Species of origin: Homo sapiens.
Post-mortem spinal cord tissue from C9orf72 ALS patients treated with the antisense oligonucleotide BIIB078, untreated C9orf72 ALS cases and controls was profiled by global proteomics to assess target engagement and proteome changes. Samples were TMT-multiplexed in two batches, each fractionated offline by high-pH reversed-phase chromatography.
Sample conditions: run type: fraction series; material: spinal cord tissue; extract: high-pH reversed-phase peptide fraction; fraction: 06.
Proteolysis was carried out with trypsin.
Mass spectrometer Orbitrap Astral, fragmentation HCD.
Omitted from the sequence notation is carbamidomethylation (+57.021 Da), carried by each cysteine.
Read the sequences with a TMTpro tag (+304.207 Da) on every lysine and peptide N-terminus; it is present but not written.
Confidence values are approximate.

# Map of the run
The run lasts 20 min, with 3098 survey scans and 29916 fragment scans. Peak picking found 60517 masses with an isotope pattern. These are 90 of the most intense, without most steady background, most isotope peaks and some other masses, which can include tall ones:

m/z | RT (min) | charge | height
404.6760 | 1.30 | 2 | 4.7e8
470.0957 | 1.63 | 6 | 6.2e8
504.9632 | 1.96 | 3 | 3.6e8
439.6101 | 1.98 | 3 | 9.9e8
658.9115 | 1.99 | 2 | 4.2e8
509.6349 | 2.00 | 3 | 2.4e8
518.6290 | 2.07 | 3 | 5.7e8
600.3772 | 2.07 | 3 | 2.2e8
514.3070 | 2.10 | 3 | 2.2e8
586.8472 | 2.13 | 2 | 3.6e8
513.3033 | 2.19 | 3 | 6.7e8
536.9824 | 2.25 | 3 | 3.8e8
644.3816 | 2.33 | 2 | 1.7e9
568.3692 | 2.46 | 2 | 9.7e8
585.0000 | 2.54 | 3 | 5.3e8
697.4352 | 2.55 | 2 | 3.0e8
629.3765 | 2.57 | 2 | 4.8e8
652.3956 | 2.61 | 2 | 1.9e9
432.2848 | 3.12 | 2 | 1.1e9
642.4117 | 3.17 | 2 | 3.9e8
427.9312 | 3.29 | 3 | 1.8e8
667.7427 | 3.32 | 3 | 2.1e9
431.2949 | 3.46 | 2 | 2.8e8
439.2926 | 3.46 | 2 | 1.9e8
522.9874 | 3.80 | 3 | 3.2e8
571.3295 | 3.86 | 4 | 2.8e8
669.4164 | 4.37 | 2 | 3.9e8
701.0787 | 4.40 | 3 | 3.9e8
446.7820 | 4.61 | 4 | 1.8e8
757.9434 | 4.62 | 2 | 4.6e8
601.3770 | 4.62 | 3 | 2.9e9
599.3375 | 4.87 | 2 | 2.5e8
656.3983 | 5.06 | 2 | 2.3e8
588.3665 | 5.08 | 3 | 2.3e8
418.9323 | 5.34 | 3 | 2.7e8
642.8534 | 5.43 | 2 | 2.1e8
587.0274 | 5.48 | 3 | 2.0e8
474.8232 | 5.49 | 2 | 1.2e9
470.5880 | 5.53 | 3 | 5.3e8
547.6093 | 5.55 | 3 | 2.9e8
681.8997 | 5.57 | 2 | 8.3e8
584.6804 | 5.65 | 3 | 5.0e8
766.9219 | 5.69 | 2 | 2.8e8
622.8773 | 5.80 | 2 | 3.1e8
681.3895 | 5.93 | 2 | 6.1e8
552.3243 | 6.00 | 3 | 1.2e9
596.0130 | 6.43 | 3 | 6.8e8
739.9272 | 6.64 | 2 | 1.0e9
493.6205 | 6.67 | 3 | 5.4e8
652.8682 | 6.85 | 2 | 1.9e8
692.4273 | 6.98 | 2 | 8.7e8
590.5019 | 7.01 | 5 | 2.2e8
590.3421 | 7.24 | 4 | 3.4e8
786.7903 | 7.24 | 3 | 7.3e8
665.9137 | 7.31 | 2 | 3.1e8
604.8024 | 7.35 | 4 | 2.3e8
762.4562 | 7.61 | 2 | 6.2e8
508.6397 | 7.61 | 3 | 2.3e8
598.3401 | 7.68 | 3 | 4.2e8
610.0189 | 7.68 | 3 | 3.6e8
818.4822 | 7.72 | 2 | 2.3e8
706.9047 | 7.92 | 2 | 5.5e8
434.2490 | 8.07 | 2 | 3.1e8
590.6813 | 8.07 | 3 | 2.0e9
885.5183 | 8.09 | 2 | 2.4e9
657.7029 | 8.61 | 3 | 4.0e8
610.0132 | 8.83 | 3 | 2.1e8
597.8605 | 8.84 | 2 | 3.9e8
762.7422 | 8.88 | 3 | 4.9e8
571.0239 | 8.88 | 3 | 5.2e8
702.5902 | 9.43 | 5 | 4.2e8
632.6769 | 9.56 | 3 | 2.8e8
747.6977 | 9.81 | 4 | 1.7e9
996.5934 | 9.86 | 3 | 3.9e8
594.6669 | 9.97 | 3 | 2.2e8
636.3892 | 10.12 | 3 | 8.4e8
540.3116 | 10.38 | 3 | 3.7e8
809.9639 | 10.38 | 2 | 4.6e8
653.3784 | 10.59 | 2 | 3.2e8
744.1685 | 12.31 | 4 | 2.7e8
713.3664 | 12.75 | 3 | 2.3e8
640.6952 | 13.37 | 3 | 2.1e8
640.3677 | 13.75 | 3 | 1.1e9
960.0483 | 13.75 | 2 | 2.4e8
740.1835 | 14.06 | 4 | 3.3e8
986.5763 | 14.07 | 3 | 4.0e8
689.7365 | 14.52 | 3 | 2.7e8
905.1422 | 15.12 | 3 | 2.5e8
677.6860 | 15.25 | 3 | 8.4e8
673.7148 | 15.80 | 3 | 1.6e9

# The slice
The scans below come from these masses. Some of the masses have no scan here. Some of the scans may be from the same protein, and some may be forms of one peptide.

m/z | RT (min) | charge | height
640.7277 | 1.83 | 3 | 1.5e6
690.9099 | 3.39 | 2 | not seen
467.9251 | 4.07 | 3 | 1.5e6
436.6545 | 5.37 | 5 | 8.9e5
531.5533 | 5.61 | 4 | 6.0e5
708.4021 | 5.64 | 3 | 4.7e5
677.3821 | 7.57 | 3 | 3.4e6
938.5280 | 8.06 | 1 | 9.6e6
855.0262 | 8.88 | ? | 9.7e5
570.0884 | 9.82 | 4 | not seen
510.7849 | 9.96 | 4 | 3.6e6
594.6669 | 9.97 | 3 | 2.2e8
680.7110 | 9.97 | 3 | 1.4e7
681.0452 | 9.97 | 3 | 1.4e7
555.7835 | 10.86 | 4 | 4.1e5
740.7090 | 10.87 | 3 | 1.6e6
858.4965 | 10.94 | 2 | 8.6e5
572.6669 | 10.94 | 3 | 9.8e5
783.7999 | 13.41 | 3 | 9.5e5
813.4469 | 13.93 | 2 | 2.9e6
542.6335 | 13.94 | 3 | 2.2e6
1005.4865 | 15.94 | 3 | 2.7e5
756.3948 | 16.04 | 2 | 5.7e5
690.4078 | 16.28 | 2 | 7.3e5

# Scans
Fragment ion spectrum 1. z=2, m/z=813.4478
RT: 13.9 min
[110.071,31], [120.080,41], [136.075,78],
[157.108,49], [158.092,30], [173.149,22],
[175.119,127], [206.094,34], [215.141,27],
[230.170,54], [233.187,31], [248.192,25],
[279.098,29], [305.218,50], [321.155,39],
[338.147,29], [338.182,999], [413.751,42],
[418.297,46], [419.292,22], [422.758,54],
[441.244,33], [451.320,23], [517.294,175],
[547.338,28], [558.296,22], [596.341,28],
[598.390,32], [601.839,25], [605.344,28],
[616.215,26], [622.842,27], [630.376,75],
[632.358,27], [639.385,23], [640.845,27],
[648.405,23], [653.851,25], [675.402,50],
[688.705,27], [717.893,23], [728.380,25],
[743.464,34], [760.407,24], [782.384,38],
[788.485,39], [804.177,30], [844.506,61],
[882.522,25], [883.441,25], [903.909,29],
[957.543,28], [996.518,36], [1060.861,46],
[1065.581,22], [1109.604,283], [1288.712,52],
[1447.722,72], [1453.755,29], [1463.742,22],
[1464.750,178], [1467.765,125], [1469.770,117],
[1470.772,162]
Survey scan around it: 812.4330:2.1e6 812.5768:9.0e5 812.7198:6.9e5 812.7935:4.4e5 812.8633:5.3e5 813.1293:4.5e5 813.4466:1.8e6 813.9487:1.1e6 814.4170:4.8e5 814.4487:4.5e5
Best candidate: PDLLTMVVDYR
ID confidence: 99%
Other contenders: none in contention
Source protein: Astrocytic phosphoprotein PEA-15 (PEA15, Q15121)
Annotation:
- y2, 338.18
- y9, 1109.60
- b2, 517.29
- y1, 175.12
- immonium Y, 136.08
- b3, 630.38
- b5, 844.51
- b9, 1288.71
- y1-H2O, 157.11
- y2-NH3, 321.16
- y6, 782.38
- y8, 996.52
- b4, 743.46
- y1-NH3, 158.09
- internal-DY, 279.10
- b6-H2O, 957.54
- internal-LT, 215.14
- y7, 883.44

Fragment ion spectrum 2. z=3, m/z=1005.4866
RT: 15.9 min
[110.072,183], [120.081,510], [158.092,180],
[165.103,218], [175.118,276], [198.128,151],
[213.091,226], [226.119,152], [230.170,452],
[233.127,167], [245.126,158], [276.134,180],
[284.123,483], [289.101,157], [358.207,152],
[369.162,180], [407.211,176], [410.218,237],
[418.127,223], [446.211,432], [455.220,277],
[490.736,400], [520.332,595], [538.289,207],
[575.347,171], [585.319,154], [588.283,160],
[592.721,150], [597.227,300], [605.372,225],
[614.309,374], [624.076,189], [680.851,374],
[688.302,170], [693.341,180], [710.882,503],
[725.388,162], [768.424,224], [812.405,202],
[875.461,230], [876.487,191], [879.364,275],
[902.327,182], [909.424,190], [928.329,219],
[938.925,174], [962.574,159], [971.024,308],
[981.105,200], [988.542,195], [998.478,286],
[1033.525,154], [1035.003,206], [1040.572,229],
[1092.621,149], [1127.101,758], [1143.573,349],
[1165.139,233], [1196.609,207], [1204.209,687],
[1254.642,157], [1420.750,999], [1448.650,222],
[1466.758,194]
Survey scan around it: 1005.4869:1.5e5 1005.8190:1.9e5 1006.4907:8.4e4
Best candidate: EDGSFSAFGNYDPSGSTWLSAFVLR
ID confidence: 90%
Other contenders: none in contention
Source protein: CD109 antigen (CD109, Q6YHK3)
Annotation:
- y13, 1420.75
- immonium F, 120.08
- y13++, 710.88
- b7, 998.48
- y1, 175.12
- y5, 605.37
- b6-H2O, 909.42
- y1-NH3, 158.09
- b4, 693.34
- internal-AFG, 276.13
- y9, 1092.62

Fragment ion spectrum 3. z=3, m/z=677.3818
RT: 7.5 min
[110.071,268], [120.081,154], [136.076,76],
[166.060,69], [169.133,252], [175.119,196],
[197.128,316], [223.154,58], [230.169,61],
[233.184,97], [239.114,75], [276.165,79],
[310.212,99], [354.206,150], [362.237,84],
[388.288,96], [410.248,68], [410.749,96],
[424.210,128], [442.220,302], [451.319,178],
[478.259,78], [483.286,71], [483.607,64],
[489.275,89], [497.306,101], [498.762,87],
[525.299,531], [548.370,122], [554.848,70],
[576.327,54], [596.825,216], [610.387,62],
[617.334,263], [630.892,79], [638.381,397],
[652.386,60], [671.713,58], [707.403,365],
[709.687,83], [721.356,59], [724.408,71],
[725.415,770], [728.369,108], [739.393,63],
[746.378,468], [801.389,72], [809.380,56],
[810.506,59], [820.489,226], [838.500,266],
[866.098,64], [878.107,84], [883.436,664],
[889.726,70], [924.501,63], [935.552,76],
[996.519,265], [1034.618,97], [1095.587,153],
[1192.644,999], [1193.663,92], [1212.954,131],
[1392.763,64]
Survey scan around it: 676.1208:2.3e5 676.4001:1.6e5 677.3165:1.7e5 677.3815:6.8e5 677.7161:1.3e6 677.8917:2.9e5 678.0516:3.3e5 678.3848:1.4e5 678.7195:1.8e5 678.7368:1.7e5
Best candidate: GYISIPVIHEQNVTR
ID confidence: 99%
Other contenders: none in contention
Source protein: BAG family molecular chaperone regulator 3 (BAG3, O95817)
Annotation:
- y10, 1192.64
- b4, 725.42
- y7, 883.44
- b2, 525.30
- y6, 746.38
- b3, 638.38
- b10++, 707.40
- internal-PV, 197.13
- y7++, 442.22
- immonium H, 110.07
- b5, 838.50
- y8, 996.52
- y5, 617.33
- internal-PV-CO, 169.13
- b5-H2O, 820.49
- y10++, 596.83
- y1, 175.12
- y9, 1095.59
- y6-H2O, 728.37
- a2, 497.31
- internal-IPV, 310.21
- b7, 1034.62
- y4, 489.28
- y8++, 498.76
- b1, 362.24
- y2, 276.17
- immonium Y, 136.08
- b6, 935.55
- y12, 1392.76
- a3, 610.39
- a5, 810.51
- p-NH3+++, 671.71

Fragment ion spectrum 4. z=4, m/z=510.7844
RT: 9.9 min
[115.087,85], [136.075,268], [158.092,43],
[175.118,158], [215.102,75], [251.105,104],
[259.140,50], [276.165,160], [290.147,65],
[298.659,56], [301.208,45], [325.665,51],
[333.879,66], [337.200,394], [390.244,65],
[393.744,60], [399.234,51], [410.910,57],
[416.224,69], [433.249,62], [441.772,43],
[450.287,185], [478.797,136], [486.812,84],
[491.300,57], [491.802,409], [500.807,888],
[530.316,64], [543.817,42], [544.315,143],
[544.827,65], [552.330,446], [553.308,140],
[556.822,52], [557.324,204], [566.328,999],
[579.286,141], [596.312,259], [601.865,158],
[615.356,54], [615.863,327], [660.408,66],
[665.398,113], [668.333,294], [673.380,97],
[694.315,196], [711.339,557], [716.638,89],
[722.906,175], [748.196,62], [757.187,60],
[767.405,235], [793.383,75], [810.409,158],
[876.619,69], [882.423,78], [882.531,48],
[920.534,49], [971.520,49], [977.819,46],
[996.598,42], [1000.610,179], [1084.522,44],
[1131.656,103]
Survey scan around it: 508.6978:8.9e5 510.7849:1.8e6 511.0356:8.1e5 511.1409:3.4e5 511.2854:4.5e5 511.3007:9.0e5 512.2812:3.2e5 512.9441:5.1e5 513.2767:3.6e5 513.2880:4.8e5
Best candidate: RPDLLTMVVDYR[Deamidated]TR
ID confidence: 90%
Other contenders: none in contention
Source protein: Astrocytic phosphoprotein PEA-15 (PEA15, Q15121)
Annotation:
- b7++, 566.33
- b6++, 500.81
- y5, 711.34
- b6-H2O++, 491.80
- b3++, 337.20
- b8++, 615.86
- immonium Y, 136.08
- y4, 596.31
- b7-H2O++, 557.32
- y5-NH3, 694.32
- b5++, 450.29
- b6, 1000.61
- b10++, 722.91
- y2, 276.17
- y1, 175.12
- y6, 810.41
- y4-NH3, 579.29
- b9++, 665.40
- b7, 1131.66
- y6-NH3, 793.38
- internal-VD, 215.10
- y3-NH3, 416.22
- y4-NH3++, 290.15
- y3, 433.25
- b4++, 393.74
- y4++, 298.66
- y2-NH3, 259.14
- b5-NH3, 882.53
- y1-NH3, 158.09
- b5-NH3++, 441.77

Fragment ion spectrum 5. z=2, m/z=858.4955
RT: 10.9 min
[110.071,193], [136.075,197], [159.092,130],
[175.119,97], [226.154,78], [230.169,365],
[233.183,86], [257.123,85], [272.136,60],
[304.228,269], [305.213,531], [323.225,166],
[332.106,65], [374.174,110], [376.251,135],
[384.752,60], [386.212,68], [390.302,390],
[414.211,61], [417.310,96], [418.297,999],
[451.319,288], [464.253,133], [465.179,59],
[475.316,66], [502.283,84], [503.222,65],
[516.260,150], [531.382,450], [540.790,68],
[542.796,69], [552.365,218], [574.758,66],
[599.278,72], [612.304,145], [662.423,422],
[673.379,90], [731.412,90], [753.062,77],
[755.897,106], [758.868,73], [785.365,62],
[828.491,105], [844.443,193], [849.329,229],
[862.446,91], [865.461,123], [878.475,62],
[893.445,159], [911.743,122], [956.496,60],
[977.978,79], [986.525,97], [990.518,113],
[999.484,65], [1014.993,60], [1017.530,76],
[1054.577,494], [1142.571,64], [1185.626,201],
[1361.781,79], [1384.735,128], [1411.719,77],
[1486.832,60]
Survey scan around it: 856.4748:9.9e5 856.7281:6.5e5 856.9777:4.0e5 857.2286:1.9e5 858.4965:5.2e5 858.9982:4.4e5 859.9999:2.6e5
Best candidate: IIMPEFETK
ID confidence: 99%
Other contenders: none in contention
Source protein: Tyrosine-protein phosphatase non-receptor type 11 (PTPN11, Q06124)
Annotation:
- b1, 418.30
- intact tag, 305.21
- y6, 1054.58
- b2, 531.38
- b3, 662.42
- a1, 390.30
- y1, 451.32
- y2, 552.37
- y7, 1185.63
- internal-PEF, 374.17
- y4, 828.49

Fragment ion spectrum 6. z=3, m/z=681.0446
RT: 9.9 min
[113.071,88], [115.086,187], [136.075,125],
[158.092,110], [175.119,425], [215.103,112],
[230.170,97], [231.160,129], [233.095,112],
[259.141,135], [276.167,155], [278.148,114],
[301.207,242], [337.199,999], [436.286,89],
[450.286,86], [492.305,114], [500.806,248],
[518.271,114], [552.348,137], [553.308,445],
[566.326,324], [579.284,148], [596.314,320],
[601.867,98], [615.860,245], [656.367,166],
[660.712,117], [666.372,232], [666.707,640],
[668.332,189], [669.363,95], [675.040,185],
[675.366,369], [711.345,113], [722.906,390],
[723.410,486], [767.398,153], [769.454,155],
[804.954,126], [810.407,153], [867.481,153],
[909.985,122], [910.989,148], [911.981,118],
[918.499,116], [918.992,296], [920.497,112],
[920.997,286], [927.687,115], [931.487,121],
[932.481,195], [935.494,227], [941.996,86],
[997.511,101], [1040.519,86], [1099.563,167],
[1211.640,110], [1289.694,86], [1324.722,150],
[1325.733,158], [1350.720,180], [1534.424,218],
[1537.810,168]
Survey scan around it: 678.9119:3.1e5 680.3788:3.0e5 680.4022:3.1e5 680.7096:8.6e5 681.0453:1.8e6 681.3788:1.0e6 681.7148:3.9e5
Best candidate: RPDLLTMVVDYRTR as its M+2 isotope
ID confidence: 90%
Other contenders: none in contention
Source protein: Astrocytic phosphoprotein PEA-15 (PEA15, Q15121)
Annotation:
- b3++, 337.20
- b10++ iso1, 723.41
- y1, 175.12
- b10++, 722.91
- y11-NH3++, 675.37
- b7++, 566.33
- b6++, 500.81
- b8++, 615.86
- b3-NH3, 656.37
- b4-NH3, 769.45
- y2, 276.17
- y2-NH3, 259.14
- b1++, 231.16
- immonium Y, 136.08
- y1-NH3, 158.09
- b5++, 450.29

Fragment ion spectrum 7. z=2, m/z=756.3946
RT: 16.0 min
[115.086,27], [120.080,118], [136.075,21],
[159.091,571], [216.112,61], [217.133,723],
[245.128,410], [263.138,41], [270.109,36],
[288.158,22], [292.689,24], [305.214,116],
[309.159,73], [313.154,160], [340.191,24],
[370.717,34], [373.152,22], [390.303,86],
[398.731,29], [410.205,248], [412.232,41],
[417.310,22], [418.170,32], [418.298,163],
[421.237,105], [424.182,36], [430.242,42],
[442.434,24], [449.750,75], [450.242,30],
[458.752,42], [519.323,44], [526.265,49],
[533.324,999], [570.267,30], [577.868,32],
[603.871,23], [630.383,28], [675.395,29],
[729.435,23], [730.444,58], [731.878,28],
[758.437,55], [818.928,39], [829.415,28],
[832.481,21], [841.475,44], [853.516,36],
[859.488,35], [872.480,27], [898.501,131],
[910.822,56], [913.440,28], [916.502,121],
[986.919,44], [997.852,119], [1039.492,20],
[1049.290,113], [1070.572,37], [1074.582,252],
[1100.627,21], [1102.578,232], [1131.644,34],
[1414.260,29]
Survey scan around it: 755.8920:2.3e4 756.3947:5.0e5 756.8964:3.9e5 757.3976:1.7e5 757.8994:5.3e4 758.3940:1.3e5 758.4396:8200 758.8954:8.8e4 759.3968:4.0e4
Best candidate: IDPQTGWPFF
ID confidence: 99%
Other contenders: none in contention
Source protein: BAG family molecular chaperone regulator 3 (BAG3, O95817)
Annotation:
- b2, 533.32
- internal-PF-CO, 217.13
- immonium W, 159.09
- internal-PF, 245.13
- a7, 1074.58
- y3, 410.21
- b7, 1102.58
- b1, 418.30
- y2, 313.15
- b6-H2O, 898.50
- b6, 916.50
- immonium F, 120.08
- intact tag, 305.21
- a1, 390.30
- a4, 730.44
- b4, 758.44
- b5-H2O, 841.48
- b5, 859.49
- internal-PQTGW, 570.27
- b3, 630.38

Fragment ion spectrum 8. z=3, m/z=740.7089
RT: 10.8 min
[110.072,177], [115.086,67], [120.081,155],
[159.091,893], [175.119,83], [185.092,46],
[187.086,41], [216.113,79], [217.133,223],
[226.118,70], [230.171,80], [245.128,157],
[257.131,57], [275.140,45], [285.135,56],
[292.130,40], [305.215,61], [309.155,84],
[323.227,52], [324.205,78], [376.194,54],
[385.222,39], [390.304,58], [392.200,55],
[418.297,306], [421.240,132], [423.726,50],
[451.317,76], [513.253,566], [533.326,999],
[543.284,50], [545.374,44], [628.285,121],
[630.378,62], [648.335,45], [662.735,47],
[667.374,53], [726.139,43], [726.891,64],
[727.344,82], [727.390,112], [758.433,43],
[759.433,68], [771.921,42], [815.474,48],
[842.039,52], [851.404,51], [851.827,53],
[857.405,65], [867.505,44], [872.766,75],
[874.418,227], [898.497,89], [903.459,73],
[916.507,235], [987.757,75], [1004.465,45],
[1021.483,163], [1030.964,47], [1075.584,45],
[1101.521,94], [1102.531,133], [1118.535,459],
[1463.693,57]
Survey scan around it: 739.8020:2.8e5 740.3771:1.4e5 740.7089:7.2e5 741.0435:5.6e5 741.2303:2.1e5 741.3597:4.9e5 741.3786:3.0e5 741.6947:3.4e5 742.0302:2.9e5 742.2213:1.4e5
Against scan 7, this peptide measures about 708.33 Da heavier. The peaks in common include scan 7's b1, b2, b3, b4 and b6. Moved by the same mass: that scan's y2 to 1021.48 (y8 here), y3 to 1118.54 (y9 here).
Best candidate: IDPQTGWPFFVDHNSR
ID confidence: 99%
Other contenders: none in contention
Source protein: BAG family molecular chaperone regulator 3 (BAG3, O95817)
Annotation:
- b2, 533.33
- immonium W, 159.09
- y4, 513.25
- y9, 1118.54
- b1, 418.30
- b6, 916.51
- y7, 874.42
- immonium H, 110.07
- y8, 1021.48
- y2-NH3, 245.13
- immonium F, 120.08
- y5, 628.29
- y9-NH3, 1101.52
- b6-H2O, 898.50
- y1, 175.12
- y6, 727.34
- internal-PQ, 226.12
- b3, 630.38
- intact tag, 305.22
- a1, 390.30
- y4++, 257.13
- internal-PFF, 392.20
- y3, 376.19
- y8-NH3, 1004.47
- b4, 758.43

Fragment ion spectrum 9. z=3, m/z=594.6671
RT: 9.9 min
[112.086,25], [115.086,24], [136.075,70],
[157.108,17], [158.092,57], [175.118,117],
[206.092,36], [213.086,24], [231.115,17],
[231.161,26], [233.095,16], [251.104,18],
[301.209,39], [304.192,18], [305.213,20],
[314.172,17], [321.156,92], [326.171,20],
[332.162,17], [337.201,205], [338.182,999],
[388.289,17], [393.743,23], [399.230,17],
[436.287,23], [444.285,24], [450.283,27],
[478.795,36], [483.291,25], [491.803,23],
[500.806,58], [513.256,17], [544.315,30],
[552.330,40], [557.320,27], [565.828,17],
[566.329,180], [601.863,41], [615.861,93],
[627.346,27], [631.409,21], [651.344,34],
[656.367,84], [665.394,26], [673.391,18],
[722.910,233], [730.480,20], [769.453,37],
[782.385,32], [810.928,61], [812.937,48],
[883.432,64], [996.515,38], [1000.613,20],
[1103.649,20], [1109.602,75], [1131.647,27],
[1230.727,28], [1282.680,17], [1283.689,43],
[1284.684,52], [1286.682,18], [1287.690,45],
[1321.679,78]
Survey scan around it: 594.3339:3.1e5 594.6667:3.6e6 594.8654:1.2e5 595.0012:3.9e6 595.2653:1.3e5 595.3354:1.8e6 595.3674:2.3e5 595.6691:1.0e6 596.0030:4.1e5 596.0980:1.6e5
Compared with scan 1, the neutral mass is about 156.10 Da heavier. Shared peaks include scan 1's y1, y2, y6, y7, y8 and y9. Moved by the same mass: that scan's b2 to 673.39 (b3 here), b5 to 1000.61 (b6 here).
Best candidate: RPDLLTMVVDYR
ID confidence: 99%
Other contenders: none in contention
Source protein: Astrocytic phosphoprotein PEA-15 (PEA15, Q15121)
Annotation:
- y2, 338.18
- b10++, 722.91
- b3++, 337.20
- b7++, 566.33
- y1, 175.12
- b8++, 615.86
- y2-NH3, 321.16
- b3-NH3, 656.37
- y11, 1321.68
- y9, 1109.60
- immonium Y, 136.08
- y7, 883.43
- b6++, 500.81
- y1-NH3, 158.09
- y8, 996.52
- b4-NH3, 769.45
- y5, 651.34
- y6, 782.39
- b8, 1230.73
- b7-H2O++, 557.32
- b7, 1131.65
- b5++, 450.28
- b1++, 231.16
- b9++, 665.39
- immonium R-NH3, 112.09
- internal-PD, 213.09
- b4++, 393.74
- b6-H2O++, 491.80
- a7, 1103.65
- intact tag, 305.21
- y5++, 326.17
- b6, 1000.61
- b3, 673.39
- internal-VVD, 314.17
- y1-H2O, 157.11
- internal-TMV, 332.16
- internal-MV, 231.12
- internal-TM, 233.10

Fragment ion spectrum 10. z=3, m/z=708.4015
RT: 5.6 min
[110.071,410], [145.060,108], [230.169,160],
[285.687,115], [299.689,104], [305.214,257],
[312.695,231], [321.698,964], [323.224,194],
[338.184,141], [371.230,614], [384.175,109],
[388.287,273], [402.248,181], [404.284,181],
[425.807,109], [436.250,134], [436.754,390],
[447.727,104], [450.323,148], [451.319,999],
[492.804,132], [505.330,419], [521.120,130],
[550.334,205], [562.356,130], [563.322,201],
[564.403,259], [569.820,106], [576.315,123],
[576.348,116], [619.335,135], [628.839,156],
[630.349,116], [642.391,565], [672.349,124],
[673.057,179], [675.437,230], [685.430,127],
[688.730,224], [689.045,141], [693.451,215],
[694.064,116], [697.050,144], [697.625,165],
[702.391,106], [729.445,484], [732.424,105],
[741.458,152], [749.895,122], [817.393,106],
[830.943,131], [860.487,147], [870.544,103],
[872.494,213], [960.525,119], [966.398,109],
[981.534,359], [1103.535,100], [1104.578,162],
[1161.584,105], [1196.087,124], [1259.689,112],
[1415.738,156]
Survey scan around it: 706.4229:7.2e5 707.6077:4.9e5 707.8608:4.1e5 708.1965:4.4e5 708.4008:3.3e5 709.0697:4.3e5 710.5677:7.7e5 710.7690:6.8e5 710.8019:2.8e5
Best candidate: VTHVMIRCQ[Deamidated]ELK
ID confidence: 85%
Other contenders: none in contention
Source protein: Tyrosine-protein phosphatase non-receptor type 11 (PTPN11, Q06124)
Annotation:
- y1, 451.32
- b3++, 321.70
- b4++, 371.23
- b3, 642.39
- b2, 505.33
- immonium H, 110.07
- b5++, 436.75
- y2, 564.40
- intact tag, 305.21
- b3-H2O++, 312.70
- y3-H2O, 675.44
- y3, 693.45
- b5, 872.49
- b1, 404.28
- b4, 741.46
- internal-THV, 338.18
- y6++, 569.82
- p-H2O+++, 702.39

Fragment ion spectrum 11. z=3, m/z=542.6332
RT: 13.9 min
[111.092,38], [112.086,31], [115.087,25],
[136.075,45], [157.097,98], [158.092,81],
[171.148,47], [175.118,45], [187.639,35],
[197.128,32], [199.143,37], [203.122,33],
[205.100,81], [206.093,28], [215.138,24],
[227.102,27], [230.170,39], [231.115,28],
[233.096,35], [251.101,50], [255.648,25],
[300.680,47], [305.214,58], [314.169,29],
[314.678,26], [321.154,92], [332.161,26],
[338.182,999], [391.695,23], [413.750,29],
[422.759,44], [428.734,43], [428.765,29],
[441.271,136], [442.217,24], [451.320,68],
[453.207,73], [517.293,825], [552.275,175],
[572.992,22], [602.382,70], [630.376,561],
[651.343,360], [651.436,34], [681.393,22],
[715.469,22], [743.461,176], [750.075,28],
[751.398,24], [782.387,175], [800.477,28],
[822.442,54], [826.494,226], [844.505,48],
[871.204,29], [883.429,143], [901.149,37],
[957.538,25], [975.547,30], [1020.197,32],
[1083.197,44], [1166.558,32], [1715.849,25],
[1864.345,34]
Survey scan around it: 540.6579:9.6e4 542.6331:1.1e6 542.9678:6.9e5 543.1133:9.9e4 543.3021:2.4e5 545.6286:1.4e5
The same neutral mass as scan 1, in a different charge state and at about the same time. Shared peaks include scan 1's b2, b3, b4, b5, y1, y2, y6 and y7.
Best candidate: PDLLTMVVDYR
ID confidence: 99%
Other contenders: none in contention
Source protein: Astrocytic phosphoprotein PEA-15 (PEA15, Q15121)
Annotation:
- y2, 338.18
- b2, 517.29
- b3, 630.38
- y5, 651.34
- b5-H2O, 826.49
- b4, 743.46
- y4, 552.28
- y6, 782.39
- y7, 883.43
- y2-NH3, 321.15
- y1-NH3, 158.09
- internal-TM-CO, 205.10
- y3, 453.21
- a3, 602.38
- intact tag, 305.21
- b5, 844.51
- internal-VV-CO, 171.15
- y1, 175.12
- immonium Y, 136.08
- internal-VV, 199.14
- internal-TM, 233.10
- internal-MV-CO, 203.12
- internal-LT-H2O, 197.13
- immonium R-NH3, 112.09
- b6, 975.55
- internal-VVD, 314.17
- internal-MV, 231.12
- internal-TMV, 332.16
- b6-H2O, 957.54
- y7++, 442.22
- internal-LT, 215.14
- y6++, 391.70
- a4, 715.47

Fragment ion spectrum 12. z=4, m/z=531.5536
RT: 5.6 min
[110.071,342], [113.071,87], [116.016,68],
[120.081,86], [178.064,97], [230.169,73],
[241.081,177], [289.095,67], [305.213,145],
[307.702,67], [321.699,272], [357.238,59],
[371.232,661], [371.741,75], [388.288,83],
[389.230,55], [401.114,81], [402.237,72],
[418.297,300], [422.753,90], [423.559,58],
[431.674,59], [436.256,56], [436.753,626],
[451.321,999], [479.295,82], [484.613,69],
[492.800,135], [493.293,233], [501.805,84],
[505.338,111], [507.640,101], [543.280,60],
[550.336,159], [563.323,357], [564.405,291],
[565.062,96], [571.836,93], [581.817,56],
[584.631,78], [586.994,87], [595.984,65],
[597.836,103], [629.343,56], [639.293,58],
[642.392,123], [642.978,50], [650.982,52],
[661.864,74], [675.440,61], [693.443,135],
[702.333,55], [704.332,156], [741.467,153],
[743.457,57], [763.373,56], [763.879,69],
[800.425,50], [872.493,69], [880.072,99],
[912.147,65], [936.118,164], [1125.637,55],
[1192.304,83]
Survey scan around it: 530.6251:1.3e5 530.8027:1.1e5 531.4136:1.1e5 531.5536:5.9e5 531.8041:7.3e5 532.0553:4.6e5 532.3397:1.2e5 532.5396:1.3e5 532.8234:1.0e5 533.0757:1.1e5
Same neutral mass as scan 10, in a different charge state and at about the same time. Recurring here: scan 10's b3++, b4, b4++, b5, b5++, y1, y2 and y3.
Best candidate: VTHVMIRCQ[Deamidated]ELK
ID confidence: 90%
Other contenders: none in contention
Source protein: Tyrosine-protein phosphatase non-receptor type 11 (PTPN11, Q06124)
Annotation:
- y1, 451.32
- b4++, 371.23
- b5++, 436.75
- immonium H, 110.07
- y2, 564.41
- b3++, 321.70
- b6++, 493.29
- b4, 741.47
- intact tag, 305.21
- y3, 693.44
- b3, 642.39
- b2, 505.34
- b5, 872.49
- y3-H2O, 675.44

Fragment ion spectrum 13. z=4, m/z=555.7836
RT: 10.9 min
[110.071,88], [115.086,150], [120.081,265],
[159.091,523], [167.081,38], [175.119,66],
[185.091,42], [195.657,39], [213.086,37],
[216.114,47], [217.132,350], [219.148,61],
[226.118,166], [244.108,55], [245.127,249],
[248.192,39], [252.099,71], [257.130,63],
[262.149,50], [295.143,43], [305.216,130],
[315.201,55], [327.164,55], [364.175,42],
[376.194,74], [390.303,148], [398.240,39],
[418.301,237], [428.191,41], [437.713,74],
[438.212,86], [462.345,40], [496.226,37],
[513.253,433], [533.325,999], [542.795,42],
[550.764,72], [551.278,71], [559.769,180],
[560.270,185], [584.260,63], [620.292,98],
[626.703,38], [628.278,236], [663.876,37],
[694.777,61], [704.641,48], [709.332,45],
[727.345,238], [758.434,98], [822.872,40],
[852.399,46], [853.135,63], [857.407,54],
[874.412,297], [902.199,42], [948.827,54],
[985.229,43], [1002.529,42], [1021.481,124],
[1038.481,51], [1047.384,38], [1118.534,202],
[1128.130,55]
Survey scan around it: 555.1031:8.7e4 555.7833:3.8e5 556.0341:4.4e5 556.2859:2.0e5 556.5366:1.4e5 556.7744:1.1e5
The same neutral mass as scan 8, at another charge and at about the same time. Recurring here: that scan's y3, y4, y4++, y5, y6, y7, y8 and y9.
Best candidate: IDPQTGWPFFVDHNSR
ID confidence: 99%
Other contenders: none in contention
Source protein: BAG family molecular chaperone regulator 3 (BAG3, O95817)
Annotation:
- b2, 533.33
- immonium W, 159.09
- y4, 513.25
- y7, 874.41
- immonium F, 120.08
- y2-NH3, 245.13
- y6, 727.35
- b1, 418.30
- y5, 628.28
- y9, 1118.53
- y9++ iso1, 560.27
- y9++, 559.77
- internal-PQ, 226.12
- a1, 390.30
- intact tag, 305.22
- y8, 1021.48
- b4, 758.43
- immonium H, 110.07
- y3, 376.19
- y7++, 437.71
- y9-H2O++, 550.76
- p-H2O++++, 551.28
- y1, 175.12
- y4++, 257.13
- internal-GW, 244.11
- internal-PQT, 327.16
- y2, 262.15
- internal-GW-CO, 216.11
- y6-H2O, 709.33
- internal-FF, 295.14
- y6++, 364.18
- internal-DP-CO, 185.09
- y4-NH3, 496.23
- internal-DP, 213.09

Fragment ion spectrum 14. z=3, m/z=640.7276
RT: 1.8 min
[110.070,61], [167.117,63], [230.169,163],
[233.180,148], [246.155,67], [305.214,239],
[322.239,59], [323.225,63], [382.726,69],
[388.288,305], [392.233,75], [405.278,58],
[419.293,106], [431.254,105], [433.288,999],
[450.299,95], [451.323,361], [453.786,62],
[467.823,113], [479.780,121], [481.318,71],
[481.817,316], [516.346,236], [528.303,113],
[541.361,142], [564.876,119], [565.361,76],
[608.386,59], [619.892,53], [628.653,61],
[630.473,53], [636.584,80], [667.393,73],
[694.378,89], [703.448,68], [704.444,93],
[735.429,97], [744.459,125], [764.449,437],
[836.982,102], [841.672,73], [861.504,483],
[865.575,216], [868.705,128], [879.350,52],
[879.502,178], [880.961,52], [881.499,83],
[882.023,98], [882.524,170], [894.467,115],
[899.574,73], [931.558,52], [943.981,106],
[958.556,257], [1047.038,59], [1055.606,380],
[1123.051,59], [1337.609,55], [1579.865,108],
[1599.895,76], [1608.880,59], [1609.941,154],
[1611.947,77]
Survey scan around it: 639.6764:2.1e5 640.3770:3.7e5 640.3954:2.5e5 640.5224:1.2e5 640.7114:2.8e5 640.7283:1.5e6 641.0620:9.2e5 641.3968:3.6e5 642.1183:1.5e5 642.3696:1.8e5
Best candidate: QKPPPPSEK
ID confidence: 99%
Other contenders: none in contention
Source protein: BAG family molecular chaperone regulator 3 (BAG3, O95817)
Annotation:
- b2++, 433.29
- y5, 861.50
- y4, 764.45
- y7, 1055.61
- y1, 451.32
- b3++, 481.82
- y6, 958.56
- intact tag, 305.21
- b2, 865.58
- y8++, 744.46
- y6++, 479.78
- y7++, 528.30
- y5++, 431.25
- b8++, 735.43
- y3, 667.39
- y4++, 382.73
- a1, 405.28

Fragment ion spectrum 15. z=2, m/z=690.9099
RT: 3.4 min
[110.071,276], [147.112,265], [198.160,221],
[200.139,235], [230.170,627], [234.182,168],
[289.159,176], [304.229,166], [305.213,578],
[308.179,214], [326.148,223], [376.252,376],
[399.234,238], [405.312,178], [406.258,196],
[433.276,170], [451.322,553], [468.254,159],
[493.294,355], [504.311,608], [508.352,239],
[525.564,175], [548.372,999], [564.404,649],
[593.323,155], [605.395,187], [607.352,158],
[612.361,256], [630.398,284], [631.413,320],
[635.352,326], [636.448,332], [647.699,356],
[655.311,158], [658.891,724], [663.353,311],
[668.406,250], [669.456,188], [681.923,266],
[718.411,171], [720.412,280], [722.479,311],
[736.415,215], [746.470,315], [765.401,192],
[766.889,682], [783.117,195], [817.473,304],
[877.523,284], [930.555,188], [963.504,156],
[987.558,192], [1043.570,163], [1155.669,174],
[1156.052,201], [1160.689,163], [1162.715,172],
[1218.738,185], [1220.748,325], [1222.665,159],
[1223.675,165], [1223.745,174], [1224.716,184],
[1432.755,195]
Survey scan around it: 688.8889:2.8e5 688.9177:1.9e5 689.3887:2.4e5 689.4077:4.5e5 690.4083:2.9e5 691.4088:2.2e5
Best candidate: AQMPTPK
ID confidence: 95%
Other contenders: none in contention
Source protein: DENN domain-containing protein 4B (DENND4B, O75064)
Annotation:
- y2, 548.37
- b2, 504.31
- intact tag, 305.21
- y1, 451.32
- b1, 376.25
- b3, 635.35
- y3-H2O, 631.41
- y4, 746.47
- y5, 877.52
- y6-H2O, 987.56
- a3, 607.35

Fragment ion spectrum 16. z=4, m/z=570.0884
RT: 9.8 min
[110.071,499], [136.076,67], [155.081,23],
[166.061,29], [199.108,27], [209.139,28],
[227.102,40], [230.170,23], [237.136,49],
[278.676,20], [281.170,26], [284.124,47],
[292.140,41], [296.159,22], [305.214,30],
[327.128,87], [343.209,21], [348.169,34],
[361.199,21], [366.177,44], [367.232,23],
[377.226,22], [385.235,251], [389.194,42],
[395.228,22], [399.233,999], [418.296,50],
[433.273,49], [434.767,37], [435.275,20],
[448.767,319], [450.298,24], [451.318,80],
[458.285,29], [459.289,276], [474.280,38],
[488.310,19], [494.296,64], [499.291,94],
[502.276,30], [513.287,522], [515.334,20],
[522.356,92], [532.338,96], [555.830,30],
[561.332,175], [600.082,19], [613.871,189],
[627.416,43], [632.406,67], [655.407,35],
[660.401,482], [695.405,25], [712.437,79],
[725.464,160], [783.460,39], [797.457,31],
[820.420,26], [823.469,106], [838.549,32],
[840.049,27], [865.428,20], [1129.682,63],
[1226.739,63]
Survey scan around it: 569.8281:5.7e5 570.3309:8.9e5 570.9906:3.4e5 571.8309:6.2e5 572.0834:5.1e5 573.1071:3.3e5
Best candidate: PGPVGPELPPGHIPIQVIR
ID confidence: 99%
Other contenders: none in contention
Source protein: BAG family molecular chaperone regulator 3 (BAG3, O95817)
Annotation:
- immonium H, 110.07
- b2, 459.29
- y11++, 613.87
- y6, 725.46
- b5, 712.44
- y11, 1226.74
- y10, 1129.68
- internal-GPE, 284.12
- a4, 627.42
- internal-PPGH, 389.19
- internal-PGH, 292.14
- y14++, 783.46
- b4, 655.41
- y7, 838.55
- intact tag, 305.21
- internal-PPGHI, 502.28
- y10+++, 377.23
- y4, 515.33
- y8++, 488.31

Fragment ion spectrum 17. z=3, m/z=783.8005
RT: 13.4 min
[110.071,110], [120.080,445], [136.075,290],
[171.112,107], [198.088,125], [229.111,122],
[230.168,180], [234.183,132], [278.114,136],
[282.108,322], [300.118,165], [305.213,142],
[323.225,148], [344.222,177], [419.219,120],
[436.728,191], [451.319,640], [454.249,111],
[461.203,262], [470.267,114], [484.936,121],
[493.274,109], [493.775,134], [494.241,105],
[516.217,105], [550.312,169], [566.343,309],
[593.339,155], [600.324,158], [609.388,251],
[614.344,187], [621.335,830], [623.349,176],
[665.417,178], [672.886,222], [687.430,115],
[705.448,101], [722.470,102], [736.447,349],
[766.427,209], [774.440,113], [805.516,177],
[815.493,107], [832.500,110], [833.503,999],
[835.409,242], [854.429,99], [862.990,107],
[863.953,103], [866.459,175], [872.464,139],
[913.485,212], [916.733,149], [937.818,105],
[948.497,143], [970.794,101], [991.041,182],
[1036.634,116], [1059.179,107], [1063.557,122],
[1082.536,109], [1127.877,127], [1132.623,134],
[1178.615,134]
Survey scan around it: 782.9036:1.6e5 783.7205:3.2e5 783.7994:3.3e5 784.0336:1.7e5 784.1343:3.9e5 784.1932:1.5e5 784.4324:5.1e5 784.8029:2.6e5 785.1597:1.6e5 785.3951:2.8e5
Best candidate: ISVTQPDSIVGIVAVDK
ID confidence: 90%
Other contenders: none in contention
Source protein: CD109 antigen (CD109, Q6YHK3)
Annotation:
- b5, 833.50
- y1, 451.32
- y4, 736.45
- internal-PDS-H2O, 282.11
- y2, 566.34
- y9++, 609.39
- y3, 665.42
- internal-PDS, 300.12
- intact tag, 305.21
- b8, 1132.62
- b4-H2O, 687.43
- b5-H2O, 815.49
- b4, 705.45

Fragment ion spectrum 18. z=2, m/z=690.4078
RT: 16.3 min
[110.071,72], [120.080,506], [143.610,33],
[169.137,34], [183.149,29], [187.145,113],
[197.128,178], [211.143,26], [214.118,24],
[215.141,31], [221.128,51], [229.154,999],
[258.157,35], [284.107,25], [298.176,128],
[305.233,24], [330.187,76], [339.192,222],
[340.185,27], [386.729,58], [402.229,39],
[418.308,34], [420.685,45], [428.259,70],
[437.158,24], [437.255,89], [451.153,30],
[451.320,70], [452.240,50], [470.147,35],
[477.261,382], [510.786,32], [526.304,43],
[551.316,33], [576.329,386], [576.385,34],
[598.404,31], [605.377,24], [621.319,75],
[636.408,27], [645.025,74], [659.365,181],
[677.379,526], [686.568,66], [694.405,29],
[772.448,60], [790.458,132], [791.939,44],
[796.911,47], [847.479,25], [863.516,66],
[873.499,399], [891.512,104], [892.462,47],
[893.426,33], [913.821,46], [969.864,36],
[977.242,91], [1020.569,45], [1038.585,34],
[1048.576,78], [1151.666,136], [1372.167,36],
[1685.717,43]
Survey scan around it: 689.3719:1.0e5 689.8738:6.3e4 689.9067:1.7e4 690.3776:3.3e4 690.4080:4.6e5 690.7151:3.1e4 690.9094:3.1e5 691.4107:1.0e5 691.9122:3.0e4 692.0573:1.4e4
Best candidate: GDVTLTFLPL
ID confidence: 99%
Other contenders: none in contention
Source protein: CD109 antigen (CD109, Q6YHK3)
Annotation:
- y2, 229.15
- b4, 677.38
- immonium F, 120.08
- b6-H2O, 873.50
- b3, 576.33
- b2, 477.26
- b4-H2O, 659.37
- internal-TL-H2O, 197.13
- b8, 1151.67
- b5, 790.46
- internal-TL-CO, 187.15
- b6, 891.51
- a6, 863.52
- b5-H2O, 772.45
- b7-H2O, 1020.57
- b7, 1038.59
- internal-TL, 215.14
- y2-H2O, 211.14

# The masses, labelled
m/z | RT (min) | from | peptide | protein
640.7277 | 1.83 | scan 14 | QKPPPPSEK | BAG3
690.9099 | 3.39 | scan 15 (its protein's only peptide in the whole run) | AQMPTPK | DENND4B (rests on one peptide)
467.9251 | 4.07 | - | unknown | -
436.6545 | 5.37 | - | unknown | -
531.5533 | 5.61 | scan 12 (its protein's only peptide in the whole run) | VTHVMIRCQ[Deamidated]ELK | PTPN11 (rests on one peptide)
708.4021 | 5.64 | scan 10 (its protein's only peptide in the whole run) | VTHVMIRCQ[Deamidated]ELK | PTPN11 (rests on one peptide)
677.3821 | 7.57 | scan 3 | GYISIPVIHEQNVTR | BAG3
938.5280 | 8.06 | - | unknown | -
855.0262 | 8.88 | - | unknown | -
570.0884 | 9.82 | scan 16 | PGPVGPELPPGHIPIQVIR | BAG3
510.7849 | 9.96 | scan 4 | RPDLLTMVVDYR[Deamidated]TR | PEA15
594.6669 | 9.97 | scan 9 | RPDLLTMVVDYR | PEA15
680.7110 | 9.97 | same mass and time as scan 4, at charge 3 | RPDLLTMVVDYR[Deamidated]TR | PEA15
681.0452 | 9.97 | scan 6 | RPDLLTMVVDYRTR as its M+2 isotope | PEA15
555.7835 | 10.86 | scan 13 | IDPQTGWPFFVDHNSR | BAG3
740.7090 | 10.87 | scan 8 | IDPQTGWPFFVDHNSR | BAG3
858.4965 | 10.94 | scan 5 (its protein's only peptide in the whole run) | IIMPEFETK | PTPN11 (rests on one peptide)
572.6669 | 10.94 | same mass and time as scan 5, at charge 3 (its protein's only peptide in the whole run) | IIMPEFETK | PTPN11 (rests on one peptide)
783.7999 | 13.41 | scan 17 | ISVTQPDSIVGIVAVDK | CD109
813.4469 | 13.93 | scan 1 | PDLLTMVVDYR | PEA15
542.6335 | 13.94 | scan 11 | PDLLTMVVDYR | PEA15
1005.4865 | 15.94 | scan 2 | EDGSFSAFGNYDPSGSTWLSAFVLR | CD109
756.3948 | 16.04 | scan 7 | IDPQTGWPFF | BAG3
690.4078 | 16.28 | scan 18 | GDVTLTFLPL | CD109

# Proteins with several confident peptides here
- Scans 1, 4, 6, 9 and 11: 3 peptides of Astrocytic phosphoprotein PEA-15 (PEA15, Q15121). These scans cover residues 72-85 of its 130 residues.
- Scans 2, 17 and 18: 3 peptides of CD109 antigen (CD109, Q6YHK3). These scans cover residues 262-271, 578-594 and 970-994 of its 1445 residues.
- Scans 3, 7, 8, 13, 14 and 16: 5 peptides of BAG family molecular chaperone regulator 3 (BAG3, O95817). These scans cover residues 30-45, 204-218, 325-343 and 353-361 of its 575 residues.
- Scans 5, 10 and 12: 2 peptides of Tyrosine-protein phosphatase non-receptor type 11 (PTPN11, Q06124). These scans cover residues 167-178 and 309-317 of its 593 residues.